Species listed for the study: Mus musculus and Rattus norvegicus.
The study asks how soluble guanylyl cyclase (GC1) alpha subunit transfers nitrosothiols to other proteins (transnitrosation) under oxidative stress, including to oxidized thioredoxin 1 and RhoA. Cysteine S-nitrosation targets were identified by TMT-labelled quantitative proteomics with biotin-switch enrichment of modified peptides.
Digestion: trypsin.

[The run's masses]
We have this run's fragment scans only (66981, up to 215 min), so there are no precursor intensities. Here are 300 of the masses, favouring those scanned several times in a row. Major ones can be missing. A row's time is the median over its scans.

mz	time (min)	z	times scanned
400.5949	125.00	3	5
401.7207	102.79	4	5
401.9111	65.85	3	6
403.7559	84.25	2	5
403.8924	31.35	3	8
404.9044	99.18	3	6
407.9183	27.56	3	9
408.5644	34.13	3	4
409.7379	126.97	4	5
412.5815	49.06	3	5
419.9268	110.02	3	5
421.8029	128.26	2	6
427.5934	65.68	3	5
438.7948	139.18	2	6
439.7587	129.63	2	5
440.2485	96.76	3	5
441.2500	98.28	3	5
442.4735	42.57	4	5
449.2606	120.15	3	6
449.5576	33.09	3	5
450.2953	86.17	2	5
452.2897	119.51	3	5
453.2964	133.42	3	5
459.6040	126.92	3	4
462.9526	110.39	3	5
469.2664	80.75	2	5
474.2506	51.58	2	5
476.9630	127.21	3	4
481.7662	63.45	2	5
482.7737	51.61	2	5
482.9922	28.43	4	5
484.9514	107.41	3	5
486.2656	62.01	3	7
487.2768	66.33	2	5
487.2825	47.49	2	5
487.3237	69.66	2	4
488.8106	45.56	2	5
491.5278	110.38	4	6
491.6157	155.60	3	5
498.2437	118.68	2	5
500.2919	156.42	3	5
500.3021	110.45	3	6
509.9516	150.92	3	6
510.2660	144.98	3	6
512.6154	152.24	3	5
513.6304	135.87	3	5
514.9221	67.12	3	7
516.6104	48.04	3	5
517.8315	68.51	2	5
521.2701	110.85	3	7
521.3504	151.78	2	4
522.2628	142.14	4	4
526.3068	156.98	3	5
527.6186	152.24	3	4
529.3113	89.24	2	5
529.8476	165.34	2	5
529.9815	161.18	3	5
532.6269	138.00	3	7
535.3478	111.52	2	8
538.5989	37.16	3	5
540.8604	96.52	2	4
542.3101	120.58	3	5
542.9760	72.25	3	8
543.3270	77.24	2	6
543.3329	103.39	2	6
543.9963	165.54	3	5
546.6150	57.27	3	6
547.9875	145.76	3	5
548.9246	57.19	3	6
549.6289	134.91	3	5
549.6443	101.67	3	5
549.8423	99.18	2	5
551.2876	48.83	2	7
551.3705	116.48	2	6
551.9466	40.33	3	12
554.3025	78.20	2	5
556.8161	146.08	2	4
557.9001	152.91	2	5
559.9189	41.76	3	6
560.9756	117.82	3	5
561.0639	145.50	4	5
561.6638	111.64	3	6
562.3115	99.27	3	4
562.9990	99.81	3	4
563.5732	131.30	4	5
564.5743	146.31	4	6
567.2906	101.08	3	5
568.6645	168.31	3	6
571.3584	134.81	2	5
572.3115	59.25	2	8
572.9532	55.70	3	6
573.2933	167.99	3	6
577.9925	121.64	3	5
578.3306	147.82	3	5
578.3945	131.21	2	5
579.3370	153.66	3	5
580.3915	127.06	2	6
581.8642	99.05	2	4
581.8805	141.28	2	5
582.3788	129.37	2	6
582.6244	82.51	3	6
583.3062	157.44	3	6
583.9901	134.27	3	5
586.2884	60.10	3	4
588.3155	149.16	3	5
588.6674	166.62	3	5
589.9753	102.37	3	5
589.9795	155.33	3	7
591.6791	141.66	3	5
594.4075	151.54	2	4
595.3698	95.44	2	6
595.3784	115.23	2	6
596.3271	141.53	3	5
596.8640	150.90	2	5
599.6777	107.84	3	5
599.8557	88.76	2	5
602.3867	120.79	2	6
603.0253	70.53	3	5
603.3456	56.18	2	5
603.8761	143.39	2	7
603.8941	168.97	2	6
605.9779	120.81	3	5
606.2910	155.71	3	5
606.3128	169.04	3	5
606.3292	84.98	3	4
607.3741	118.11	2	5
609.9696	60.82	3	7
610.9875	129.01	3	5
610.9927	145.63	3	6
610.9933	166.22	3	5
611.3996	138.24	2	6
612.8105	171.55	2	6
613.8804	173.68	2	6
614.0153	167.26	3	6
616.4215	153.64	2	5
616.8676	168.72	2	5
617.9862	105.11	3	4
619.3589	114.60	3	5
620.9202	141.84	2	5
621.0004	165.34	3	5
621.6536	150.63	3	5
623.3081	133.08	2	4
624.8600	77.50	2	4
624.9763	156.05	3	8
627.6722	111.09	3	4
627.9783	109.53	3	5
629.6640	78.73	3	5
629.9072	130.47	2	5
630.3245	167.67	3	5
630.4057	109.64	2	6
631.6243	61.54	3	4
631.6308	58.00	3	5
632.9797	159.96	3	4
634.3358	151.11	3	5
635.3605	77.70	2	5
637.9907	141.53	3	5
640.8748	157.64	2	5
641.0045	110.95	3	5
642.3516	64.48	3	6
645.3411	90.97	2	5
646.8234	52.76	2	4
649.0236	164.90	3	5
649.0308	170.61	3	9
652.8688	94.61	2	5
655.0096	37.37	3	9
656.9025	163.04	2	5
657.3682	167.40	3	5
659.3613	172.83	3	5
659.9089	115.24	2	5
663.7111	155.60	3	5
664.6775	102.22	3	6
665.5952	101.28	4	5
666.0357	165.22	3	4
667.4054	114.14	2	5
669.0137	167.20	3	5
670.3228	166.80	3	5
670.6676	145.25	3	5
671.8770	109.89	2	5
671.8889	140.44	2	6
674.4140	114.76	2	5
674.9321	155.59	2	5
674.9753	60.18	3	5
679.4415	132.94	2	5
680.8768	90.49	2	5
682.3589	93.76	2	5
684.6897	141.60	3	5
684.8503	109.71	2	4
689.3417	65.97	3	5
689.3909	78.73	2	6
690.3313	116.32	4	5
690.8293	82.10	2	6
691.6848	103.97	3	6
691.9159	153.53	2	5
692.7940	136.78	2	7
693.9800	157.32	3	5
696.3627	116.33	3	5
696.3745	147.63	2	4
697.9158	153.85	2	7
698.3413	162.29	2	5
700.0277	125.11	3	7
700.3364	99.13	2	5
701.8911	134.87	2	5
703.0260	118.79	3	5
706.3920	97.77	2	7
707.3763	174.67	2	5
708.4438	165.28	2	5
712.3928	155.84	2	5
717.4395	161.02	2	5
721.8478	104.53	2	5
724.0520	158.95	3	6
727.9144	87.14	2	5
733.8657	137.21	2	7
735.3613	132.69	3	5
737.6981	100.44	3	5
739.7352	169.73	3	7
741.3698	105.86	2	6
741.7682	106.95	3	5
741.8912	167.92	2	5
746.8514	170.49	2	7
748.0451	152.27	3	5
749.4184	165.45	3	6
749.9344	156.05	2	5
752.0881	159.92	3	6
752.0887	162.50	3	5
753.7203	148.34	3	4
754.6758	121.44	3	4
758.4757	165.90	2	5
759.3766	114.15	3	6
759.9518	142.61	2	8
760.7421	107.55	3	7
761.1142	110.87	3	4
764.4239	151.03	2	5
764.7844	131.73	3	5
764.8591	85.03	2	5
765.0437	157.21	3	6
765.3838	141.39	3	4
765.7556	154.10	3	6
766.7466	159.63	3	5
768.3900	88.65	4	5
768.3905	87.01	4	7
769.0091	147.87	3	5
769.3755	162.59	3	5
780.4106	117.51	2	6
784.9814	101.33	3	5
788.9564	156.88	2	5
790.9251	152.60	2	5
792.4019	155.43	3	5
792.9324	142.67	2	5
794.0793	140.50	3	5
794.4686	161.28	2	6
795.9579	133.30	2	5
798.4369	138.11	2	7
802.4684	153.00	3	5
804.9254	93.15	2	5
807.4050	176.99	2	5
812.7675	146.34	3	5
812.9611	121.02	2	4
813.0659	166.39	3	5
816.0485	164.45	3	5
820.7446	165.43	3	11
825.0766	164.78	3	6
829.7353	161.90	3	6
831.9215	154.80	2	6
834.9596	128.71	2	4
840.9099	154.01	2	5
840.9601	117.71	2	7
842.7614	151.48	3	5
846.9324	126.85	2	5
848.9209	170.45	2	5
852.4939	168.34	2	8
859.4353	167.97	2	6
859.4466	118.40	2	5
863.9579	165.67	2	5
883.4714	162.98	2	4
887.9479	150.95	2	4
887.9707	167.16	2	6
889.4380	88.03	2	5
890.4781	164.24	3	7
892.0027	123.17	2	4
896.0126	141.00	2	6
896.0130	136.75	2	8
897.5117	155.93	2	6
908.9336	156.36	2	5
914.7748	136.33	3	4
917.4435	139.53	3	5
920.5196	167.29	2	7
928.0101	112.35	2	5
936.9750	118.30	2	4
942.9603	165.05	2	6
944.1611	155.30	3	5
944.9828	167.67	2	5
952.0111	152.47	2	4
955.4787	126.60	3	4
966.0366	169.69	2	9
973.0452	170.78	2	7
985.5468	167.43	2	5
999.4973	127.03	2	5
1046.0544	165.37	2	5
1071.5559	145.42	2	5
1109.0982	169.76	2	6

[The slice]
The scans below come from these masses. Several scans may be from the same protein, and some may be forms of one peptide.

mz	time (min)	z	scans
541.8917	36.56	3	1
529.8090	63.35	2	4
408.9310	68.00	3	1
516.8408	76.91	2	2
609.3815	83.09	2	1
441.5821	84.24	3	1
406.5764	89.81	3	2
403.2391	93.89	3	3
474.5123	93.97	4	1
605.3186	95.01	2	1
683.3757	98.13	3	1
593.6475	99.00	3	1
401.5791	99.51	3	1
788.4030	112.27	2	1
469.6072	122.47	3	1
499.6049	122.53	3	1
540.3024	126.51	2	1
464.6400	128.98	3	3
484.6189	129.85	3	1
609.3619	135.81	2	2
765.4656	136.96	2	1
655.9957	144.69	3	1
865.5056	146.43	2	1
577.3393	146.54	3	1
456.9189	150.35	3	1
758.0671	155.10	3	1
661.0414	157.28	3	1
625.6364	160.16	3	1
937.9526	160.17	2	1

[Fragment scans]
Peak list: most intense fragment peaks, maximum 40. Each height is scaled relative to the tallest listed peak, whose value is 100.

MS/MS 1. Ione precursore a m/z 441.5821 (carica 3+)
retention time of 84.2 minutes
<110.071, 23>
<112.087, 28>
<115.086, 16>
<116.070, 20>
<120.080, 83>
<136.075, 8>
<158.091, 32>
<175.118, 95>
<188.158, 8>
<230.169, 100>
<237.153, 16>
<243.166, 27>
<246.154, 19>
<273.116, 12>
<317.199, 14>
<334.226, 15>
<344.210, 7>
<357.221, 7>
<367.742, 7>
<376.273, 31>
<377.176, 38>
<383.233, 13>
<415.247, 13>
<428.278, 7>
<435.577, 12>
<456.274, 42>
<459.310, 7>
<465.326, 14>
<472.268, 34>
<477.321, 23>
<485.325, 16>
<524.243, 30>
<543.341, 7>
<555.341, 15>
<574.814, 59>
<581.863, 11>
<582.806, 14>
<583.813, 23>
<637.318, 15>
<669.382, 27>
What each peak is: 230.17 is intact tag | 175.12 is y1 | 120.08 is Imm-F | 574.81 is b8 2+ | 456.27 is b2-NH3 | 377.18 is y3 | 158.09 is y1-NH3 | 524.24 is y4 | 112.09 is Imm-R-NH3 | 669.38 is b4-NH3 | 237.15 is b2 2+ | 555.34 is b3-NH3 | 317.20 is b1 | 435.58 is precursor-H2O 3+ | 273.12 is y2-NH3
Likeliest peptide: [TMT6plex]-SRVNLFSDR [99%]

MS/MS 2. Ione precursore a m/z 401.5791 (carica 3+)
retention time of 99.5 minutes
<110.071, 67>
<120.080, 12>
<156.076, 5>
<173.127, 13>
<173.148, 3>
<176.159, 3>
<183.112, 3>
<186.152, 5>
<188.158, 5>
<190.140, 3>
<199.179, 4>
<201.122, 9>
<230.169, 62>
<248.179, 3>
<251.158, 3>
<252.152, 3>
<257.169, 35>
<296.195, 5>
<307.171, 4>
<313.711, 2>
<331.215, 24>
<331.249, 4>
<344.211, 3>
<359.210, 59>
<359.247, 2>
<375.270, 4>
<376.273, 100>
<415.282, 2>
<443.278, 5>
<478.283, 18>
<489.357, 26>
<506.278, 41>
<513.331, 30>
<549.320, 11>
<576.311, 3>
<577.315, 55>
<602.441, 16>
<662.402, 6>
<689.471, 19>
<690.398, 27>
What each peak is: none
Likeliest peptide: no confident match

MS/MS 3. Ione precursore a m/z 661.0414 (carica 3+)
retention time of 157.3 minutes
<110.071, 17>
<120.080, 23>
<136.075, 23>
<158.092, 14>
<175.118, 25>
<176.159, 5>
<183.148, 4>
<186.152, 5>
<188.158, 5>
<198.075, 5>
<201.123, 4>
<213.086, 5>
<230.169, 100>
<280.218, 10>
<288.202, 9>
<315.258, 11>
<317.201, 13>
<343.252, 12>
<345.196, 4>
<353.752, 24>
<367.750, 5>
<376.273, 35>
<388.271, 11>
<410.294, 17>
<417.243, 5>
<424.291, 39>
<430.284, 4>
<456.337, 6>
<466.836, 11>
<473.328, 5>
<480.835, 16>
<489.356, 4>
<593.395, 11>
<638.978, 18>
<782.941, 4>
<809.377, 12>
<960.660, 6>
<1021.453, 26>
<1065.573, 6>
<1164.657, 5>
What each peak is: 230.17 is intact tag | 424.29 is b3 2+ | 1021.45 is y8 | 175.12 is y1 | 136.08 is Imm-Y | 120.08 is Imm-F | 480.84 is b4 2+ | 158.09 is y1-NH3 | 809.38 is y6 | 288.20 is y2 | 960.66 is b4 | 417.24 is y3 | 367.75 is b2 2+ | 782.94 is b9 2+
Likeliest peptide: [TMT6plex]-K[TMT6plex]FLIPDYNDEIR [99%]

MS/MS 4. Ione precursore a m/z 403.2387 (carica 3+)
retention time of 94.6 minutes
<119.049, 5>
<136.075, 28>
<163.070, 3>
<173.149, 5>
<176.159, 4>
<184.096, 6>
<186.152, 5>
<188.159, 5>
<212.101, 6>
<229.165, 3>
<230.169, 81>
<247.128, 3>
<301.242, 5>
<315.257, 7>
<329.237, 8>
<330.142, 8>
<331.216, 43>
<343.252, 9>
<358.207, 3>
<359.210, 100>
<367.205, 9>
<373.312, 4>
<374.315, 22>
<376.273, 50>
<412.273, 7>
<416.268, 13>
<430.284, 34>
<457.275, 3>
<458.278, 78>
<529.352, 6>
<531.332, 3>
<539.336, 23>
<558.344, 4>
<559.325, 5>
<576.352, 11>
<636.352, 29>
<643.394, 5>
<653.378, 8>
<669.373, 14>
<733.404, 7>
What each peak is: none
Likeliest peptide: none found

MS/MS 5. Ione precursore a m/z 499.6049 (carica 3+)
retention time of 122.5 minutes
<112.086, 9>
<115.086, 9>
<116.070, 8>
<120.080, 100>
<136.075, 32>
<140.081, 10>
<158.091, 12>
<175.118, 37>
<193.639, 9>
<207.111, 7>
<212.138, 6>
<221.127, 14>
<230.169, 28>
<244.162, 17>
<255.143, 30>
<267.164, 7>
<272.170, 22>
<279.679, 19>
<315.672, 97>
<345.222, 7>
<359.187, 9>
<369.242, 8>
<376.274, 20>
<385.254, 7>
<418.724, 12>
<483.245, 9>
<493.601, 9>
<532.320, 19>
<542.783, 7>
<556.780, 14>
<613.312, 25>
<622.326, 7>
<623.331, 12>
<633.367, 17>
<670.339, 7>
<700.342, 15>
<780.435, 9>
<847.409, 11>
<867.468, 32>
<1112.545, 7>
What each peak is: 120.08 is Imm-F | 315.67 is b3 2+ | 175.12 is y1 | 867.47 is y7 | 255.14 is y2-NH3 | 230.17 is intact tag | 613.31 is b3-NH3 | 272.17 is y2 | 532.32 is y4 | 633.37 is y5 | 700.34 is b4-NH3 | 556.78 is b7 2+ | 158.09 is y1-NH3 | 847.41 is b5-NH3 | 493.60 is precursor-H2O 3+ | 112.09 is Imm-R-NH3 | 193.64 is b1 2+ | 359.19 is b4 2+ | 780.44 is y6 | 483.25 is b6 2+ | 1112.55 is b7 | 385.25 is y3
Likeliest peptide: [TMT6plex]-REDSFTFIPR [99%]

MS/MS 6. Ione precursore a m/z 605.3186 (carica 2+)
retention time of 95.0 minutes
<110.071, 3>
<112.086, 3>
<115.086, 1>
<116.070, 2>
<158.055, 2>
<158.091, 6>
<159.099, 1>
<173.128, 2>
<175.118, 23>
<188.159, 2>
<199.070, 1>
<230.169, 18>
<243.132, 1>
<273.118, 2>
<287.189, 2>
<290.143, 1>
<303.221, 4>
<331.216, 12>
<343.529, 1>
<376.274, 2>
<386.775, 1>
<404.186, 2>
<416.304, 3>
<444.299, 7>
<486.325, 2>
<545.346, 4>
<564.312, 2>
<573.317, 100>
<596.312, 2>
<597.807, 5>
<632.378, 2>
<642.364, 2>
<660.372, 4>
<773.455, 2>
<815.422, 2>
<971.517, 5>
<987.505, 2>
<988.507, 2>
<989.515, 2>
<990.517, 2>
What each peak is: 573.32 is precursor-CH4SO 2+ | 175.12 is y1 | 230.17 is intact tag | 331.22 is b1 | 444.30 is b2 | 158.09 is y1-NH3 | 971.52 is b7-CH4SO | 545.35 is a3 | 660.37 is b4 | 303.22 is a1 | 112.09 is Imm-R-NH3 | 416.30 is a2 | 632.38 is a4 | 815.42 is y7-CH4SO | 773.46 is b5 | 273.12 is y2-NH3 | 642.36 is b4-H2O | 596.31 is precursor-H2O 2+ | 290.14 is y2
Likeliest peptide: [TMT6plex]-TIESLM[Oxidation]DR [99%]

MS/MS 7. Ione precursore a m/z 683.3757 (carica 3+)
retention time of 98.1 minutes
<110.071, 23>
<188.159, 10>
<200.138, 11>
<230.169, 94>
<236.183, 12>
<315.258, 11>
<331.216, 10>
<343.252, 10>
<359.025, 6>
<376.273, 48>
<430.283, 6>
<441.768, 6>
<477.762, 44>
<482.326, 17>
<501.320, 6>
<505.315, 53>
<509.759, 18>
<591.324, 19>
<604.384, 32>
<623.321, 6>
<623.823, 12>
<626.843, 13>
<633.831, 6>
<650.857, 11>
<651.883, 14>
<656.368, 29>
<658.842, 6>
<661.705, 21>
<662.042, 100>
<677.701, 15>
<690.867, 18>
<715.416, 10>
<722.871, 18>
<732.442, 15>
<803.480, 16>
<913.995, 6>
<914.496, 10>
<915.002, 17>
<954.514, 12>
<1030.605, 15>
What each peak is: 662.04 is precursor-CH4SO 3+ | 230.17 is intact tag | 505.32 is y2 | 376.27 is y1 | 604.38 is y3 | 722.87 is b10 2+ | 509.76 is b6 2+ | 482.33 is b2-NH3 | 803.48 is y5 | 677.70 is precursor-NH3 3+ | 732.44 is y4 | 1030.61 is y7 | 954.51 is b6-CH4SO | 315.26 is a1 | 715.42 is y4-NH3 | 343.25 is b1 | 658.84 is b9 2+ | 623.32 is b8 2+
Likeliest peptide: [TMT6plex]-LRM[Oxidation]QEDLNAQVEK[TMT6plex] [99%]

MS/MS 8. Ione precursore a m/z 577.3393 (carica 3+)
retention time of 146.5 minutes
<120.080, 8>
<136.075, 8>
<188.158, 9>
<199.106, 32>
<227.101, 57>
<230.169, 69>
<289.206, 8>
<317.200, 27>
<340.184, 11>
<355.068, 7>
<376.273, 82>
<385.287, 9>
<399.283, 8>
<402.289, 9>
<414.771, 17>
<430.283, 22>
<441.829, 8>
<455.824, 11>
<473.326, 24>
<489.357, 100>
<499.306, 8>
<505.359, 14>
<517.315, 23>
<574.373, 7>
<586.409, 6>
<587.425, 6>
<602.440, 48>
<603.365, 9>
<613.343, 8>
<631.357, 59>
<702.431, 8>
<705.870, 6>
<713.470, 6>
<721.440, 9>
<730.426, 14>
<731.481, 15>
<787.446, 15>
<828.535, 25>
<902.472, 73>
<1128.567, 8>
What each peak is: 489.36 is y2 | 376.27 is y1 | 902.47 is b7 | 230.17 is intact tag | 631.36 is b4 | 227.10 is internal-PE | 602.44 is y3 | 199.11 is internal-PE-CO | 317.20 is b1 | 828.54 is y5 | 517.32 is b3 | 430.28 is b2 | 414.77 is y5 2+ | 787.45 is b6 | 731.48 is y4 | 730.43 is b5 | 340.18 is internal-PEI | 402.29 is a2 | 603.37 is a4 | 499.31 is b3-H2O | 702.43 is a5 | 1128.57 is b9 | 613.34 is b4-H2O | 289.21 is a1 | 713.47 is y4-H2O
Likeliest peptide: [TMT6plex]-SLSNVGDPEIIK[TMT6plex] [99%]

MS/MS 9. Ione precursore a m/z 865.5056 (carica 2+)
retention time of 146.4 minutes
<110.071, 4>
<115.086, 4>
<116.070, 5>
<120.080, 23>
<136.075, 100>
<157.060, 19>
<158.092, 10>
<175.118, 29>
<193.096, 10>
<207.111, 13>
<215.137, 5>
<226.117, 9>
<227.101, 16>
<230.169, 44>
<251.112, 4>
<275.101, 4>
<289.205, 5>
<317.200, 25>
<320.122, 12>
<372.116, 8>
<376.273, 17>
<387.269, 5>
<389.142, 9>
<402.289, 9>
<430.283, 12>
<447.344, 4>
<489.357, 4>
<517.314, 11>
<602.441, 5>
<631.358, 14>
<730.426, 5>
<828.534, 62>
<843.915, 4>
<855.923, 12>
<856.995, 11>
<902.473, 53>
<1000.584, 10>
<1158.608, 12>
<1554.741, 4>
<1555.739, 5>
Same neutral mass as scan 8, at another charge and at about the same time. Recurring here: that scan's b3, b4, b5, b7, y1, y2, y3 and y5.
What each peak is: 828.53 is y5 | 902.47 is b7 | 230.17 is intact tag | 317.20 is b1 | 376.27 is y1 | 631.36 is b4 | 430.28 is b2 | 517.31 is b3 | 857.00 is precursor-NH3 2+ | 1000.58 is y7 | 402.29 is a2 | 289.21 is a1 | 730.43 is b5 | 602.44 is y3 | 489.36 is y2
Likeliest peptide: [TMT6plex]-SLSNVGDPEIIK[TMT6plex] [99%]

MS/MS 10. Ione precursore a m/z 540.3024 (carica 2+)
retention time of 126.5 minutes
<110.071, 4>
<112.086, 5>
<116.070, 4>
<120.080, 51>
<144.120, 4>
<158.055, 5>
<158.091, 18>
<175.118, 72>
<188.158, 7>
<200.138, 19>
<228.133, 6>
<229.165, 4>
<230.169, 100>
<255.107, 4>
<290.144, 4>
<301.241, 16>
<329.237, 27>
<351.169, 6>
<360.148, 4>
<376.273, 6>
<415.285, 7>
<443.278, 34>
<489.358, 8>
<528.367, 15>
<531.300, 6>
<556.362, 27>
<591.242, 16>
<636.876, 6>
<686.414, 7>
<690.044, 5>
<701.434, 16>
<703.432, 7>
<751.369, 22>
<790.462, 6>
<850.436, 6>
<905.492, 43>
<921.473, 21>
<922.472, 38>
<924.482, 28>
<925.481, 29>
What each peak is: 230.17 is intact tag | 175.12 is y1 | 120.08 is Imm-F | 905.49 is b6 | 443.28 is b2 | 556.36 is b3 | 329.24 is b1 | 751.37 is y6 | 200.14 is internal-NL-CO | 158.09 is y1-NH3 | 301.24 is a1 | 528.37 is a3 | 415.29 is a2 | 703.43 is b4 | 228.13 is internal-NL | 531.30 is precursor-H2O 2+ | 790.46 is b5 | 112.09 is Imm-R-NH3 | 290.14 is y2 | 360.15 is y3-NH3
Likeliest peptide: [TMT6plex]-VNLFSDR [99%]

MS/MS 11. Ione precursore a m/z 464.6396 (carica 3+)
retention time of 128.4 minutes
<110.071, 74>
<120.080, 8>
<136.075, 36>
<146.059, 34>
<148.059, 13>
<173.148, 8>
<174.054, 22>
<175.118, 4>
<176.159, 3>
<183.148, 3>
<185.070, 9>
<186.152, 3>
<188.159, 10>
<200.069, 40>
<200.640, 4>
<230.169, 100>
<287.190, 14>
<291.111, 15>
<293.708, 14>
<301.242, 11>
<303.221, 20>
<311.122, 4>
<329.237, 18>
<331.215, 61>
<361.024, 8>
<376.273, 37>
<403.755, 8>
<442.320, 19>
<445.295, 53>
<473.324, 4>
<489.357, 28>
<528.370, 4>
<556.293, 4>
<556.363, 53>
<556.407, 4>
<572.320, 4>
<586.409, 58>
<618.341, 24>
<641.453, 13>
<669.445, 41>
What each peak is: 230.17 is intact tag | 110.07 is Imm-H | 586.41 is y3 | 556.36 is b3 | 669.45 is b4 | 376.27 is y1 | 489.36 is y2 | 442.32 is b2 | 329.24 is b1 | 293.71 is y3 2+ | 641.45 is a4 | 301.24 is a1 | 403.76 is b5 2+ | 528.37 is a3
Likeliest peptide: [TMT6plex]-VLNLHPLK[TMT6plex] [99%]

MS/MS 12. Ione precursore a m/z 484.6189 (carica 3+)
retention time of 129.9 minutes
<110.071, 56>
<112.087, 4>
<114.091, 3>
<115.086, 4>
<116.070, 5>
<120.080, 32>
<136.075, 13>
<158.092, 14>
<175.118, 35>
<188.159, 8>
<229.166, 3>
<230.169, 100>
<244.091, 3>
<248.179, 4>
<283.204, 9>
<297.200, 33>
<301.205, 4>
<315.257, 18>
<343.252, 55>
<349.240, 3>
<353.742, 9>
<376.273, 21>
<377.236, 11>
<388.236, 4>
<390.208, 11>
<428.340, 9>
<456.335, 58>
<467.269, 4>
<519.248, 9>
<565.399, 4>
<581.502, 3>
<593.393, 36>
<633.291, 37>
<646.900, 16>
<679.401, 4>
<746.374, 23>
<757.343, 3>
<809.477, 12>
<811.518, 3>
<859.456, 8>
What each peak is: 230.17 is intact tag | 456.34 is b2 | 110.07 is Imm-H | 343.25 is b1 | 633.29 is y6 | 593.39 is b3 | 175.12 is y1 | 297.20 is b3 2+ | 746.37 is y7 | 315.26 is a1 | 158.09 is y1-NH3 | 390.21 is y4 | 519.25 is y5 | 428.34 is a2 | 353.74 is b4 2+ | 859.46 is y8 | 112.09 is Imm-R-NH3 | 565.40 is a3 | 244.09 is internal-NE
Likeliest peptide: [TMT6plex]-LLHLLNEGSAR [98%]

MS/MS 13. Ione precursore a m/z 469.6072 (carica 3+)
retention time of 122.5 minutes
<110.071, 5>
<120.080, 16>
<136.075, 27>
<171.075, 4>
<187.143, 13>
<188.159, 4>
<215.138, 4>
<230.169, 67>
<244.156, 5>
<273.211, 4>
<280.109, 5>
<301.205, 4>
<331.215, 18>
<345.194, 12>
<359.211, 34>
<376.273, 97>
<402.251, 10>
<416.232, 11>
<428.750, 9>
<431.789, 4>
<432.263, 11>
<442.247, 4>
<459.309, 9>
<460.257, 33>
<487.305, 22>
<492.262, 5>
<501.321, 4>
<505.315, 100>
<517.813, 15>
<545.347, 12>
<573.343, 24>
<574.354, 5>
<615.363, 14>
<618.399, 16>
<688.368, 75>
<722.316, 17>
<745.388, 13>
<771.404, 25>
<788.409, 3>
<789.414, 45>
What each peak is: 505.32 is y2 | 376.27 is y1 | 688.37 is b4 | 230.17 is intact tag | 789.41 is b5 | 359.21 is b1 | 460.26 is b2 | 771.40 is b5-H2O | 573.34 is b3 | 487.31 is y2-H2O | 331.22 is a1 | 618.40 is y3 | 187.14 is internal-TL-CO | 545.35 is a3 | 432.26 is a2 | 244.16 is y2-H2O 2+ | 442.25 is b2-H2O | 215.14 is internal-TL
Likeliest peptide: [TMT6plex]-ETLDTLEK[TMT6plex] [99%]

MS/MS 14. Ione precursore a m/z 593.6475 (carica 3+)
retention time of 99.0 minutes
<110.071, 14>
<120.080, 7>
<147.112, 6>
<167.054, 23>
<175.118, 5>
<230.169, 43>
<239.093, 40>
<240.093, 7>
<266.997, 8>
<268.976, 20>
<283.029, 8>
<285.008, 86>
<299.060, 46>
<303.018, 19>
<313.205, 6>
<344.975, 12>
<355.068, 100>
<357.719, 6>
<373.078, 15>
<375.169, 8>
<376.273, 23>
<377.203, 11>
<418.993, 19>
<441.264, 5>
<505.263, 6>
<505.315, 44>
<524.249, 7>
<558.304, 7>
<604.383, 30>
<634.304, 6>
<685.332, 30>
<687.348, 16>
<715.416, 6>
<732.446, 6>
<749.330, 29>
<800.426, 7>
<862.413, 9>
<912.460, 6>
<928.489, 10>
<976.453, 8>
Compared with scan 7, this peptide measures about 269.18 Da lighter. The peaks in common include scan 7's y1, y2, y3 and y4.
What each peak is: 505.32 is y2 | 230.17 is intact tag | 685.33 is b4-CH4SO | 604.38 is y3 | 749.33 is b4 | 376.27 is y1 | 377.20 is b1 | 862.41 is b5 | 976.45 is b6 | 732.45 is y4 | 505.26 is b2 | 715.42 is y4-NH3 | 357.72 is y4-H2O 2+ | 634.30 is b3 | 912.46 is b6-CH4SO | 441.26 is b2-CH4SO
Likeliest peptide: [TMT6plex]-M[Oxidation]QEDLNAQVEK[TMT6plex] [99%]

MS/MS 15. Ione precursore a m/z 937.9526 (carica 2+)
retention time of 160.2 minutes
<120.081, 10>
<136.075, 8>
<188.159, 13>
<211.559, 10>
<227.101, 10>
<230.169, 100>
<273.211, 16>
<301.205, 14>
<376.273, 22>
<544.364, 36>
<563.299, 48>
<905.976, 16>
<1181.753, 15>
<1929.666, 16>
What each peak is: 230.17 is intact tag | 563.30 is b3 | 544.36 is y3 | 376.27 is y1 | 273.21 is a1 | 301.21 is b1 | 120.08 is Imm-F | 227.10 is internal-PE | 136.08 is Imm-Y
Likeliest peptide: [TMT6plex]-AFDC[Methylthio]PETEYPAK[TMT6plex] [90%]

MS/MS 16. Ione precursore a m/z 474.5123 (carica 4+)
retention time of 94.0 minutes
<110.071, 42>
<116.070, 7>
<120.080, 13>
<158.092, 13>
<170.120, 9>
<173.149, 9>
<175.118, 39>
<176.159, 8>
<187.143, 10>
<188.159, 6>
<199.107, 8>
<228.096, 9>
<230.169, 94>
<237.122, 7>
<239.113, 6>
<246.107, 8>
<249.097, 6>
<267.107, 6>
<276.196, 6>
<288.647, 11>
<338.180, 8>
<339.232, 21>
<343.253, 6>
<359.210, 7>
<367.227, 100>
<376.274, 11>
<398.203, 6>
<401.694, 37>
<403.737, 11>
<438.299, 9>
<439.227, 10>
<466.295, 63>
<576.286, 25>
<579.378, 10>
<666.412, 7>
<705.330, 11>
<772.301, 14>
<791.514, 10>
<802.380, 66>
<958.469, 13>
What each peak is: 367.23 is b1 | 230.17 is intact tag | 802.38 is y6 | 466.30 is b2 | 110.07 is Imm-H | 175.12 is y1 | 401.69 is y6 2+ | 576.29 is y4 | 339.23 is a1 | 158.09 is y1-NH3 | 958.47 is y8 | 403.74 is b6-H2O 2+ | 288.65 is y4 2+ | 705.33 is y5 | 439.23 is y3 | 579.38 is b3 | 228.10 is internal-SGT-H2O | 438.30 is a2 | 338.18 is y2 | 246.11 is internal-SGT | 666.41 is b4 | 239.11 is internal-HT | 249.10 is internal-EH-H2O | 267.11 is internal-EH
Likeliest peptide: [TMT6plex]-HVLSGTLGVPEHTYR [99%]

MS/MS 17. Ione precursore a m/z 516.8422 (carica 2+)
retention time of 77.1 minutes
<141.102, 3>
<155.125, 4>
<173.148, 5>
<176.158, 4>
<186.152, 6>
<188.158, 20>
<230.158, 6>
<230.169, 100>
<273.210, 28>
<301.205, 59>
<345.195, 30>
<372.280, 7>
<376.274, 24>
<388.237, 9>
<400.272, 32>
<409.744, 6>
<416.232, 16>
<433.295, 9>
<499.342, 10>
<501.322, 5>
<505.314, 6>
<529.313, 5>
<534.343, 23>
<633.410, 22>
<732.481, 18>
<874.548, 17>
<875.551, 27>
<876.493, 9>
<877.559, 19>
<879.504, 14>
What each peak is: none
Likeliest peptide: no peptide assigned

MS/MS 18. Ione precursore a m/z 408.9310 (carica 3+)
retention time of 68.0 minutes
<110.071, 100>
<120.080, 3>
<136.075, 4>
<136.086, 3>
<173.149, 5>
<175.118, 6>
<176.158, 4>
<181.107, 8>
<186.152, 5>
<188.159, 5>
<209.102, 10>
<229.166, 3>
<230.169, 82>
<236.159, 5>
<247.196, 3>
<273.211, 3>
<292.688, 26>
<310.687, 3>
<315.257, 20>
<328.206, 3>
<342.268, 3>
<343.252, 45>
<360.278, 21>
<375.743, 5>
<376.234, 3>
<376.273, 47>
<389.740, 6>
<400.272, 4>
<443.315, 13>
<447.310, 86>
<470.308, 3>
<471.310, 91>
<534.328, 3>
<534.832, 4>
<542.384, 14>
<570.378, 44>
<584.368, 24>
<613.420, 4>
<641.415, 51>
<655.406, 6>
What each peak is: 110.07 is Imm-H | 471.31 is b2 | 447.31 is y2 | 230.17 is intact tag | 641.42 is b4 | 376.27 is y1 | 343.25 is b1 | 570.38 is b3 | 292.69 is y3 2+ | 584.37 is y3 | 315.26 is a1 | 542.38 is a3 | 443.32 is a2 | 209.10 is internal-AH | 181.11 is internal-AH-CO | 655.41 is y4 | 389.74 is b5 2+ | 613.42 is a4 | 328.21 is y4 2+
Likeliest peptide: [TMT6plex]-LQVAHAK[TMT6plex] [99%]

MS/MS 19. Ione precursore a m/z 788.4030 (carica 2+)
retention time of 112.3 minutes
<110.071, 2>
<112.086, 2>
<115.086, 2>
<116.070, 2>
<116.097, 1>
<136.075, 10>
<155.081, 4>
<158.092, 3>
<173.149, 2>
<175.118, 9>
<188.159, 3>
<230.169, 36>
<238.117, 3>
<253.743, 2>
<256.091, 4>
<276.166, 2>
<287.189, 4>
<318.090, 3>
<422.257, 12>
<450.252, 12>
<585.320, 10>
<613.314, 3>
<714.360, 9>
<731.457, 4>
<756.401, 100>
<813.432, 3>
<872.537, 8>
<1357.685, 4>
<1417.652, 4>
What each peak is: 756.40 is precursor-CH4SO 2+ | 230.17 is intact tag | 422.26 is a2 | 450.25 is b2 | 585.32 is a3 | 136.08 is Imm-Y | 175.12 is y1 | 714.36 is b4 | 287.19 is b1 | 813.43 is b5 | 158.09 is y1-NH3 | 613.31 is b3 | 276.17 is y2 | 112.09 is Imm-R-NH3
Likeliest peptide: [TMT6plex]-GYYTVPGM[Oxidation]VSTR [99%]

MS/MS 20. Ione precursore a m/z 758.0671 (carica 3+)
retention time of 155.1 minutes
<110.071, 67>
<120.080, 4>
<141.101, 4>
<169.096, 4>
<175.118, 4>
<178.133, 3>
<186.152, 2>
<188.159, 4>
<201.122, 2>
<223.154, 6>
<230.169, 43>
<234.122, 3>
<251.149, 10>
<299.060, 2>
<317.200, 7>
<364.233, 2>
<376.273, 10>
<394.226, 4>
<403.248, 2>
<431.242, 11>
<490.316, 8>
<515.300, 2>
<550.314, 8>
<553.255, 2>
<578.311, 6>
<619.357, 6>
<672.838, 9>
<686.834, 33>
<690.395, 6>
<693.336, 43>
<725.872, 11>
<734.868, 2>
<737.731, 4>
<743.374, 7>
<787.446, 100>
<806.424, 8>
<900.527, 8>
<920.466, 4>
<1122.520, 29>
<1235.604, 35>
What each peak is: 787.45 is y5 | 110.07 is Imm-H | 693.34 is b4 | 230.17 is intact tag | 1235.60 is b9 | 686.83 is b10 2+ | 1122.52 is b8 | 431.24 is b2 | 376.27 is y1 | 251.15 is internal-LH | 490.32 is y2 | 900.53 is y6 | 806.42 is b5 | 550.31 is a3 | 743.37 is b11 2+ | 317.20 is b1 | 223.15 is internal-LH-CO | 619.36 is y3 | 690.40 is y4 | 578.31 is b3 | 394.23 is y5 2+ | 120.08 is Imm-F | 169.10 is internal-PA | 141.10 is internal-PA-CO | 920.47 is b6 | 734.87 is b11-NH3 2+ | 403.25 is a2 | 364.23 is internal-LHL
Likeliest peptide: [TMT6plex]-SNFDLNSDLHLPAENK[TMT6plex] [99%]

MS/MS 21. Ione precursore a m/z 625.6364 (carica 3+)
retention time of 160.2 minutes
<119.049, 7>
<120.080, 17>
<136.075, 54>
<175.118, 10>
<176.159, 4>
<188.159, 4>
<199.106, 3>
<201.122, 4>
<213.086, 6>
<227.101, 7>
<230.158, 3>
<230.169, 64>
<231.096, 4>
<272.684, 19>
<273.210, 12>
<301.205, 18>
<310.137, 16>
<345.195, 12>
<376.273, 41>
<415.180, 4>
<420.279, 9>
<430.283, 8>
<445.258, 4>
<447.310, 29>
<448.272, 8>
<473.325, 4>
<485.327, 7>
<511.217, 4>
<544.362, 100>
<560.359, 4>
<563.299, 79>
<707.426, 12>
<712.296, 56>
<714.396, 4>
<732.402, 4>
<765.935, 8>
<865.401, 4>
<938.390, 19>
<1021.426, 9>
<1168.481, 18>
The same neutral mass as scan 15, at another charge and at about the same time. Shared peaks include that scan's b1, b3, y1 and y3.
What each peak is: 544.36 is y3 | 563.30 is b3 | 230.17 is intact tag | 712.30 is b4 | 136.08 is Imm-Y | 376.27 is y1 | 447.31 is y2 | 938.39 is b6 | 272.68 is y3 2+ | 1168.48 is b8 | 301.21 is b1 | 120.08 is Imm-F | 273.21 is a1 | 707.43 is y4 | 1021.43 is b7-H2O | 420.28 is a2 | 448.27 is b2 | 430.28 is y2-NH3 | 227.10 is internal-PE | 213.09 is internal-ET-H2O | 231.10 is internal-ET | 199.11 is internal-PE-CO
Likeliest peptide: [TMT6plex]-AFDC[Methylthio]PETEYPAK[TMT6plex] [99%]

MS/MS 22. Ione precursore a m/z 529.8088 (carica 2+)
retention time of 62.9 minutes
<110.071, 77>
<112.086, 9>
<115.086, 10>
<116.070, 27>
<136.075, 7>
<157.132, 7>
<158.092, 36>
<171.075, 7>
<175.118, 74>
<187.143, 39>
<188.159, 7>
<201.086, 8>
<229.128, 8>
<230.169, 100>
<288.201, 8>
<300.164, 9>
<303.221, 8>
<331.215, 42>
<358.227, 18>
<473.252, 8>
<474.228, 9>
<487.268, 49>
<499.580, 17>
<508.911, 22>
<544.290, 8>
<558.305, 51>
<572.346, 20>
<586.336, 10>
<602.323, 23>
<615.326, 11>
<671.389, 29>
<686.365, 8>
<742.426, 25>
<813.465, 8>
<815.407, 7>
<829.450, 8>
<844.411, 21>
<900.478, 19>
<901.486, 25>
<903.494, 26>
What each peak is: 230.17 is intact tag | 175.12 is y1 | 558.31 is b3 | 487.27 is b2 | 158.09 is y1-NH3 | 671.39 is b4 | 742.43 is b5 | 572.35 is y6 | 358.23 is b1 | 112.09 is Imm-R-NH3 | 300.16 is y3-NH3 | 229.13 is y2-NH3 | 813.47 is b6
Likeliest peptide: [TMT6plex]-QEALAAAR [95%] / [TMT6plex]-QEAIAAAR [5%]
The I/L forms fit the peaks equally well.

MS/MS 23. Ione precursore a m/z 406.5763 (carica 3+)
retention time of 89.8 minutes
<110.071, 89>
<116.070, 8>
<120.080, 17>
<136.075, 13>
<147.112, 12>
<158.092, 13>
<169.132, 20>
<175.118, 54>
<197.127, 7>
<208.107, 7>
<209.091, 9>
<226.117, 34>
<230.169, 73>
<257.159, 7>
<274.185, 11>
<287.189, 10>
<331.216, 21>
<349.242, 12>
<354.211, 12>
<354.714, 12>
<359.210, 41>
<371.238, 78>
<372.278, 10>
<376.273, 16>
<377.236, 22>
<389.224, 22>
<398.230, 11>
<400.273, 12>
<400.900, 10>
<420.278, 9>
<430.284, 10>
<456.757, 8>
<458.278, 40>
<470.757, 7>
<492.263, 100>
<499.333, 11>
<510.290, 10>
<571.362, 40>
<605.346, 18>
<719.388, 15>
What each peak is: 371.24 is y3 | 230.17 is intact tag | 175.12 is y1 | 120.08 is Imm-F | 158.09 is y1-NH3 | 400.27 is b2 | 354.21 is y3-NH3 | 274.19 is y2 | 400.90 is precursor-NH3 3+ | 372.28 is a2 | 287.19 is b1 | 257.16 is y2-NH3
Likeliest peptide: [TMT6plex]-GINFVSPVR [99%]

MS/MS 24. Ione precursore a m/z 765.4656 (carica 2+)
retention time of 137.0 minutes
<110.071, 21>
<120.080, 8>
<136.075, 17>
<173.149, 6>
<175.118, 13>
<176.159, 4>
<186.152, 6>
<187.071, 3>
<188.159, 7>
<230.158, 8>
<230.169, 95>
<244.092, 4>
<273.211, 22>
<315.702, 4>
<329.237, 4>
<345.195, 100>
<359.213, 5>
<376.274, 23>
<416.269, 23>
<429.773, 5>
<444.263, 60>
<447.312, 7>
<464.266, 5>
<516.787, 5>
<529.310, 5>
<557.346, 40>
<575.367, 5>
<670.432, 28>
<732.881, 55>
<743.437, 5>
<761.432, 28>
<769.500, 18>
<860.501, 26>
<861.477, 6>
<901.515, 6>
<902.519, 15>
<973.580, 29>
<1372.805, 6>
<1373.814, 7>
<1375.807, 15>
What each peak is: 345.20 is b1 | 230.17 is intact tag | 444.26 is b2 | 557.35 is b3 | 973.58 is y7 | 761.43 is y5 | 670.43 is b4 | 860.50 is y6 | 416.27 is a2 | 376.27 is y1 | 769.50 is b5 | 447.31 is y2 | 575.37 is y3 | 187.07 is internal-GE
Likeliest peptide: [TMT6plex]-DVILVGEQAK[TMT6plex] [99%]

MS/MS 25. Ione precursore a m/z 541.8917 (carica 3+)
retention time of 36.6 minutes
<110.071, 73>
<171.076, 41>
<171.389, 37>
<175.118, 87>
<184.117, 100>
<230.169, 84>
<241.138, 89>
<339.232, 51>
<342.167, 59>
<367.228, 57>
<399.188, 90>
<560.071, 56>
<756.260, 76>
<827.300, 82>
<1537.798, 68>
What each peak is: 184.12 is b1 2+ | 399.19 is b6 2+ | 241.14 is b3 2+ | 175.12 is y1 | 230.17 is intact tag | 827.30 is y7 | 756.26 is y6 | 110.07 is Imm-H | 342.17 is b5 2+ | 367.23 is b1 | 339.23 is a1
Likeliest peptide: [TMT6plex]-HGGSDNASTDC[Methylthio]ER [99%]

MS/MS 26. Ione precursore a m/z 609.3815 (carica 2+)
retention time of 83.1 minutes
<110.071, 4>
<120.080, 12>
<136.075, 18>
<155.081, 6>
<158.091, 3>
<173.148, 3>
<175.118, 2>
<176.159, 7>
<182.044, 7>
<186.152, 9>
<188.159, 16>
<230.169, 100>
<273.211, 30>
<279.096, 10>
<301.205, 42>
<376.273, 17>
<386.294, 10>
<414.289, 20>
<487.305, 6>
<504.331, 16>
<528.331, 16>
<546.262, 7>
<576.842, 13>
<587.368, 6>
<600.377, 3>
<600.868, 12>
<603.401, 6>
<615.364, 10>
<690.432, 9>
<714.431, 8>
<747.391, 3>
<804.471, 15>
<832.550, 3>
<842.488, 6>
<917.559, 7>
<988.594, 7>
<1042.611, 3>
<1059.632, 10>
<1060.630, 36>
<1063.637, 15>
What each peak is: 230.17 is intact tag | 301.21 is b1 | 273.21 is a1 | 414.29 is b2 | 376.27 is y1 | 504.33 is y2 | 528.33 is b3 | 804.47 is y5 | 600.87 is precursor-NH3 2+ | 615.36 is b4 | 386.29 is a2 | 690.43 is y4 | 714.43 is b5 | 917.56 is y6 | 842.49 is b6 | 487.31 is y2-NH3 | 603.40 is y3 | 587.37 is a4 | 600.38 is precursor-H2O 2+
Likeliest peptide: [TMT6plex]-AINSVQK[TMT6plex] [99%]

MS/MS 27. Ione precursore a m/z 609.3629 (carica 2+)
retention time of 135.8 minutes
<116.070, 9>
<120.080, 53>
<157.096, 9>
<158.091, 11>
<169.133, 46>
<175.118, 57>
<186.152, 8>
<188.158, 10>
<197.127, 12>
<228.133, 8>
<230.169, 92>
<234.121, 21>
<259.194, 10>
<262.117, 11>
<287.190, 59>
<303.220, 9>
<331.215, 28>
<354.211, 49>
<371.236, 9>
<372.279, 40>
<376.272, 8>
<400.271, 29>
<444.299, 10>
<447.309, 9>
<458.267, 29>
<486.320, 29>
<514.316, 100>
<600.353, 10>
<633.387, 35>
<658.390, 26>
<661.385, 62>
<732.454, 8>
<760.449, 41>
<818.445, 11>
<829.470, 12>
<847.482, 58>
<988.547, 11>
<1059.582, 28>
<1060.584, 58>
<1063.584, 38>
Same neutral mass as scan 23, in a different charge state, but 46 min later. Shared peaks include that scan's b1, b2, y1 and y3.
What each peak is: 514.32 is b3 | 230.17 is intact tag | 661.39 is b4 | 287.19 is b1 | 847.48 is b6 | 175.12 is y1 | 120.08 is Imm-F | 354.21 is y3-NH3 | 169.13 is internal-PV-CO | 760.45 is b5 | 372.28 is a2 | 633.39 is a4 | 400.27 is b2 | 486.32 is a3 | 458.27 is y4 | 234.12 is internal-NF-CO | 197.13 is internal-PV | 829.47 is b6-H2O | 158.09 is y1-NH3 | 818.45 is y7 | 262.12 is internal-NF | 259.19 is a1 | 600.35 is precursor-H2O 2+ | 371.24 is y3 | 732.45 is a5 | 228.13 is internal-IN
Likeliest peptide: [TMT6plex]-GINFVSPVR [99%]

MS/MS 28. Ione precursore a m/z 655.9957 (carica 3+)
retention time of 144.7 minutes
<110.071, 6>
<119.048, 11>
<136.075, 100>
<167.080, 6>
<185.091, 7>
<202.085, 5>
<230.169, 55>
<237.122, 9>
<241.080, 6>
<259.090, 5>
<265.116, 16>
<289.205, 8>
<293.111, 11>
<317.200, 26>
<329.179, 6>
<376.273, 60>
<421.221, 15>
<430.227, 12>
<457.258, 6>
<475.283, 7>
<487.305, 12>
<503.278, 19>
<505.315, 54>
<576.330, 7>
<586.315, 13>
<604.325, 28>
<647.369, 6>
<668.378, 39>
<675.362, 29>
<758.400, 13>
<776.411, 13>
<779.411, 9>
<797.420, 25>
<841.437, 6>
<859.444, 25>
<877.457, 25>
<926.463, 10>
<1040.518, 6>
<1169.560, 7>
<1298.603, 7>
What each peak is: 136.08 is Imm-Y | 376.27 is y1 | 230.17 is intact tag | 505.32 is y2 | 668.38 is y3 | 675.36 is b4 | 604.33 is b3 | 317.20 is b1 | 859.44 is b6-H2O | 877.46 is b6 | 797.42 is y4 | 503.28 is b2 | 265.12 is internal-TY | 758.40 is b5-H2O | 776.41 is b5 | 586.32 is b3-H2O | 487.31 is y2-H2O | 293.11 is internal-YE | 926.46 is y5 | 237.12 is internal-TY-CO | 779.41 is y4-H2O | 289.21 is a1 | 576.33 is a3 | 475.28 is a2 | 1169.56 is b8 | 1298.60 is b9 | 241.08 is internal-EE-H2O | 1040.52 is b7 | 647.37 is a4 | 259.09 is internal-EE
Likeliest peptide: [TMT6plex]-SWTATTYEEYEK[TMT6plex] [99%]

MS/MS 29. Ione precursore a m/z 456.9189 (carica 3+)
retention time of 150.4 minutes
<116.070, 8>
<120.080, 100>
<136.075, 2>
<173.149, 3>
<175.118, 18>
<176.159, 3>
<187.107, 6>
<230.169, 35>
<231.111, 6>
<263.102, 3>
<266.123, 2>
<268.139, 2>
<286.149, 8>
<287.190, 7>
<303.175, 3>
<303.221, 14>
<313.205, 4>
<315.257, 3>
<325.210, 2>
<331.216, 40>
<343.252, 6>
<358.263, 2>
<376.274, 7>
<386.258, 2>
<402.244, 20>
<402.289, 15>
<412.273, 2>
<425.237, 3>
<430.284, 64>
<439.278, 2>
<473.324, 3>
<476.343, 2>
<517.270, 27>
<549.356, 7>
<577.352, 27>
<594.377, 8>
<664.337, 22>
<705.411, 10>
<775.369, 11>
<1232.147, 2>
What each peak is: 120.08 is Imm-F | 430.28 is b2 | 331.22 is b1 | 230.17 is intact tag | 517.27 is y4 | 577.35 is b3 | 664.34 is y5 | 402.24 is y3 | 175.12 is y1 | 402.29 is a2 | 303.22 is a1 | 775.37 is y6-NH3 | 705.41 is b4 | 286.15 is y2-NH3 | 549.36 is a3 | 303.18 is y2 | 263.10 is internal-FD | 412.27 is b2-H2O
Likeliest peptide: [TMT6plex]-TVFQFDVQR [99%]

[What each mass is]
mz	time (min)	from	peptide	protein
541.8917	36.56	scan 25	[TMT6plex]-HGGSDNASTDC[Methylthio]ER	Nrdc
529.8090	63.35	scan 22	[TMT6plex]-QEALAAAR	Selenos (or a close relative)
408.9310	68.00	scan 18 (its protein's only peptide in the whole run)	[TMT6plex]-LQVAHAK[TMT6plex]	Tbc1d4 (rests on one peptide)
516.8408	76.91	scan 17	unknown	-
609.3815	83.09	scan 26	[TMT6plex]-AINSVQK[TMT6plex]	Ctsc
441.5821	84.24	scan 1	[TMT6plex]-SRVNLFSDR	Thy1
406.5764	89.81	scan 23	[TMT6plex]-GINFVSPVR	Ctsc
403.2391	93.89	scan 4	unknown	-
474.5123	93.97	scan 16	[TMT6plex]-HVLSGTLGVPEHTYR	Thy1
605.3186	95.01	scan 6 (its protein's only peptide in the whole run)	[TMT6plex]-TIESLM[Oxidation]DR	Mrps6 (rests on one peptide)
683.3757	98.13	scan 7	[TMT6plex]-LRM[Oxidation]QEDLNAQVEK[TMT6plex]	Selenos
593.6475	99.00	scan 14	[TMT6plex]-M[Oxidation]QEDLNAQVEK[TMT6plex]	Selenos
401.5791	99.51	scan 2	unknown	-
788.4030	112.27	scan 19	[TMT6plex]-GYYTVPGM[Oxidation]VSTR	Gtf3c1
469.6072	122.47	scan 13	[TMT6plex]-ETLDTLEK[TMT6plex]	Nrdc
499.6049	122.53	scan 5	[TMT6plex]-REDSFTFIPR	Gucy1a2
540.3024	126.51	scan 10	[TMT6plex]-VNLFSDR	Thy1
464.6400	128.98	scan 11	[TMT6plex]-VLNLHPLK[TMT6plex]	Gtf3c1
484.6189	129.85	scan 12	[TMT6plex]-LLHLLNEGSAR	Kif22
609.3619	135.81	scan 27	[TMT6plex]-GINFVSPVR	Ctsc
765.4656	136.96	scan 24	[TMT6plex]-DVILVGEQAK[TMT6plex]	Gucy1a2
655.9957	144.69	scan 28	[TMT6plex]-SWTATTYEEYEK[TMT6plex]	Ctsc
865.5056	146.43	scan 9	[TMT6plex]-SLSNVGDPEIIK[TMT6plex]	Nrdc
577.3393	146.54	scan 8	[TMT6plex]-SLSNVGDPEIIK[TMT6plex]	Nrdc
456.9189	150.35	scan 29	[TMT6plex]-TVFQFDVQR	Nrdc
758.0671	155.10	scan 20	[TMT6plex]-SNFDLNSDLHLPAENK[TMT6plex]	Nrdc
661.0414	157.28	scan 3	[TMT6plex]-K[TMT6plex]FLIPDYNDEIR	Khdrbs3
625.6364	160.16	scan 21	[TMT6plex]-AFDC[Methylthio]PETEYPAK[TMT6plex]	Nrdc
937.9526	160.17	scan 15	[TMT6plex]-AFDC[Methylthio]PETEYPAK[TMT6plex]	Nrdc

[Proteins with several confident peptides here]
- Scans 1, 10 and 16: 3 peptides of Thy-1 membrane glycoprotein (Thy1, P01830, Rattus norvegicus). These scans cover residues 61-84 of its 161 residues.
- Scans 5 and 24: 2 peptides of Guanylate cyclase soluble subunit alpha-2 (Gucy1a2, Q9WVI4, Rattus norvegicus). These scans cover residues 449-458 and 666-675 of its 730 residues.
- Scans 7, 14 and 22: 3 peptides of Selenoprotein S (Selenos, Q8VHV8, Rattus norvegicus). These scans cover residues 79-99 of its 190 residues. 1 of the peptides could also come from a close relative.
- Scans 8, 9, 13, 15, 20, 21, 25 and 29: 6 peptides of Nardilysin (Nrdc, P47245, Rattus norvegicus). These scans cover residues 91-102, 270-291, 398-405, 657-672 and 682-693 of its 1161 residues.
- Scans 11 and 19: 2 peptides of General transcription factor 3C polypeptide 1 (Gtf3c1, Q63505, Rattus norvegicus). These scans cover residues 526-533 and 1642-1653 of its 2148 residues.
- Scans 23, 26, 27 and 28: 3 peptides of Dipeptidyl peptidase 1 (Ctsc, P80067, Rattus norvegicus). These scans cover residues 177-195 and 241-249 of its 462 residues.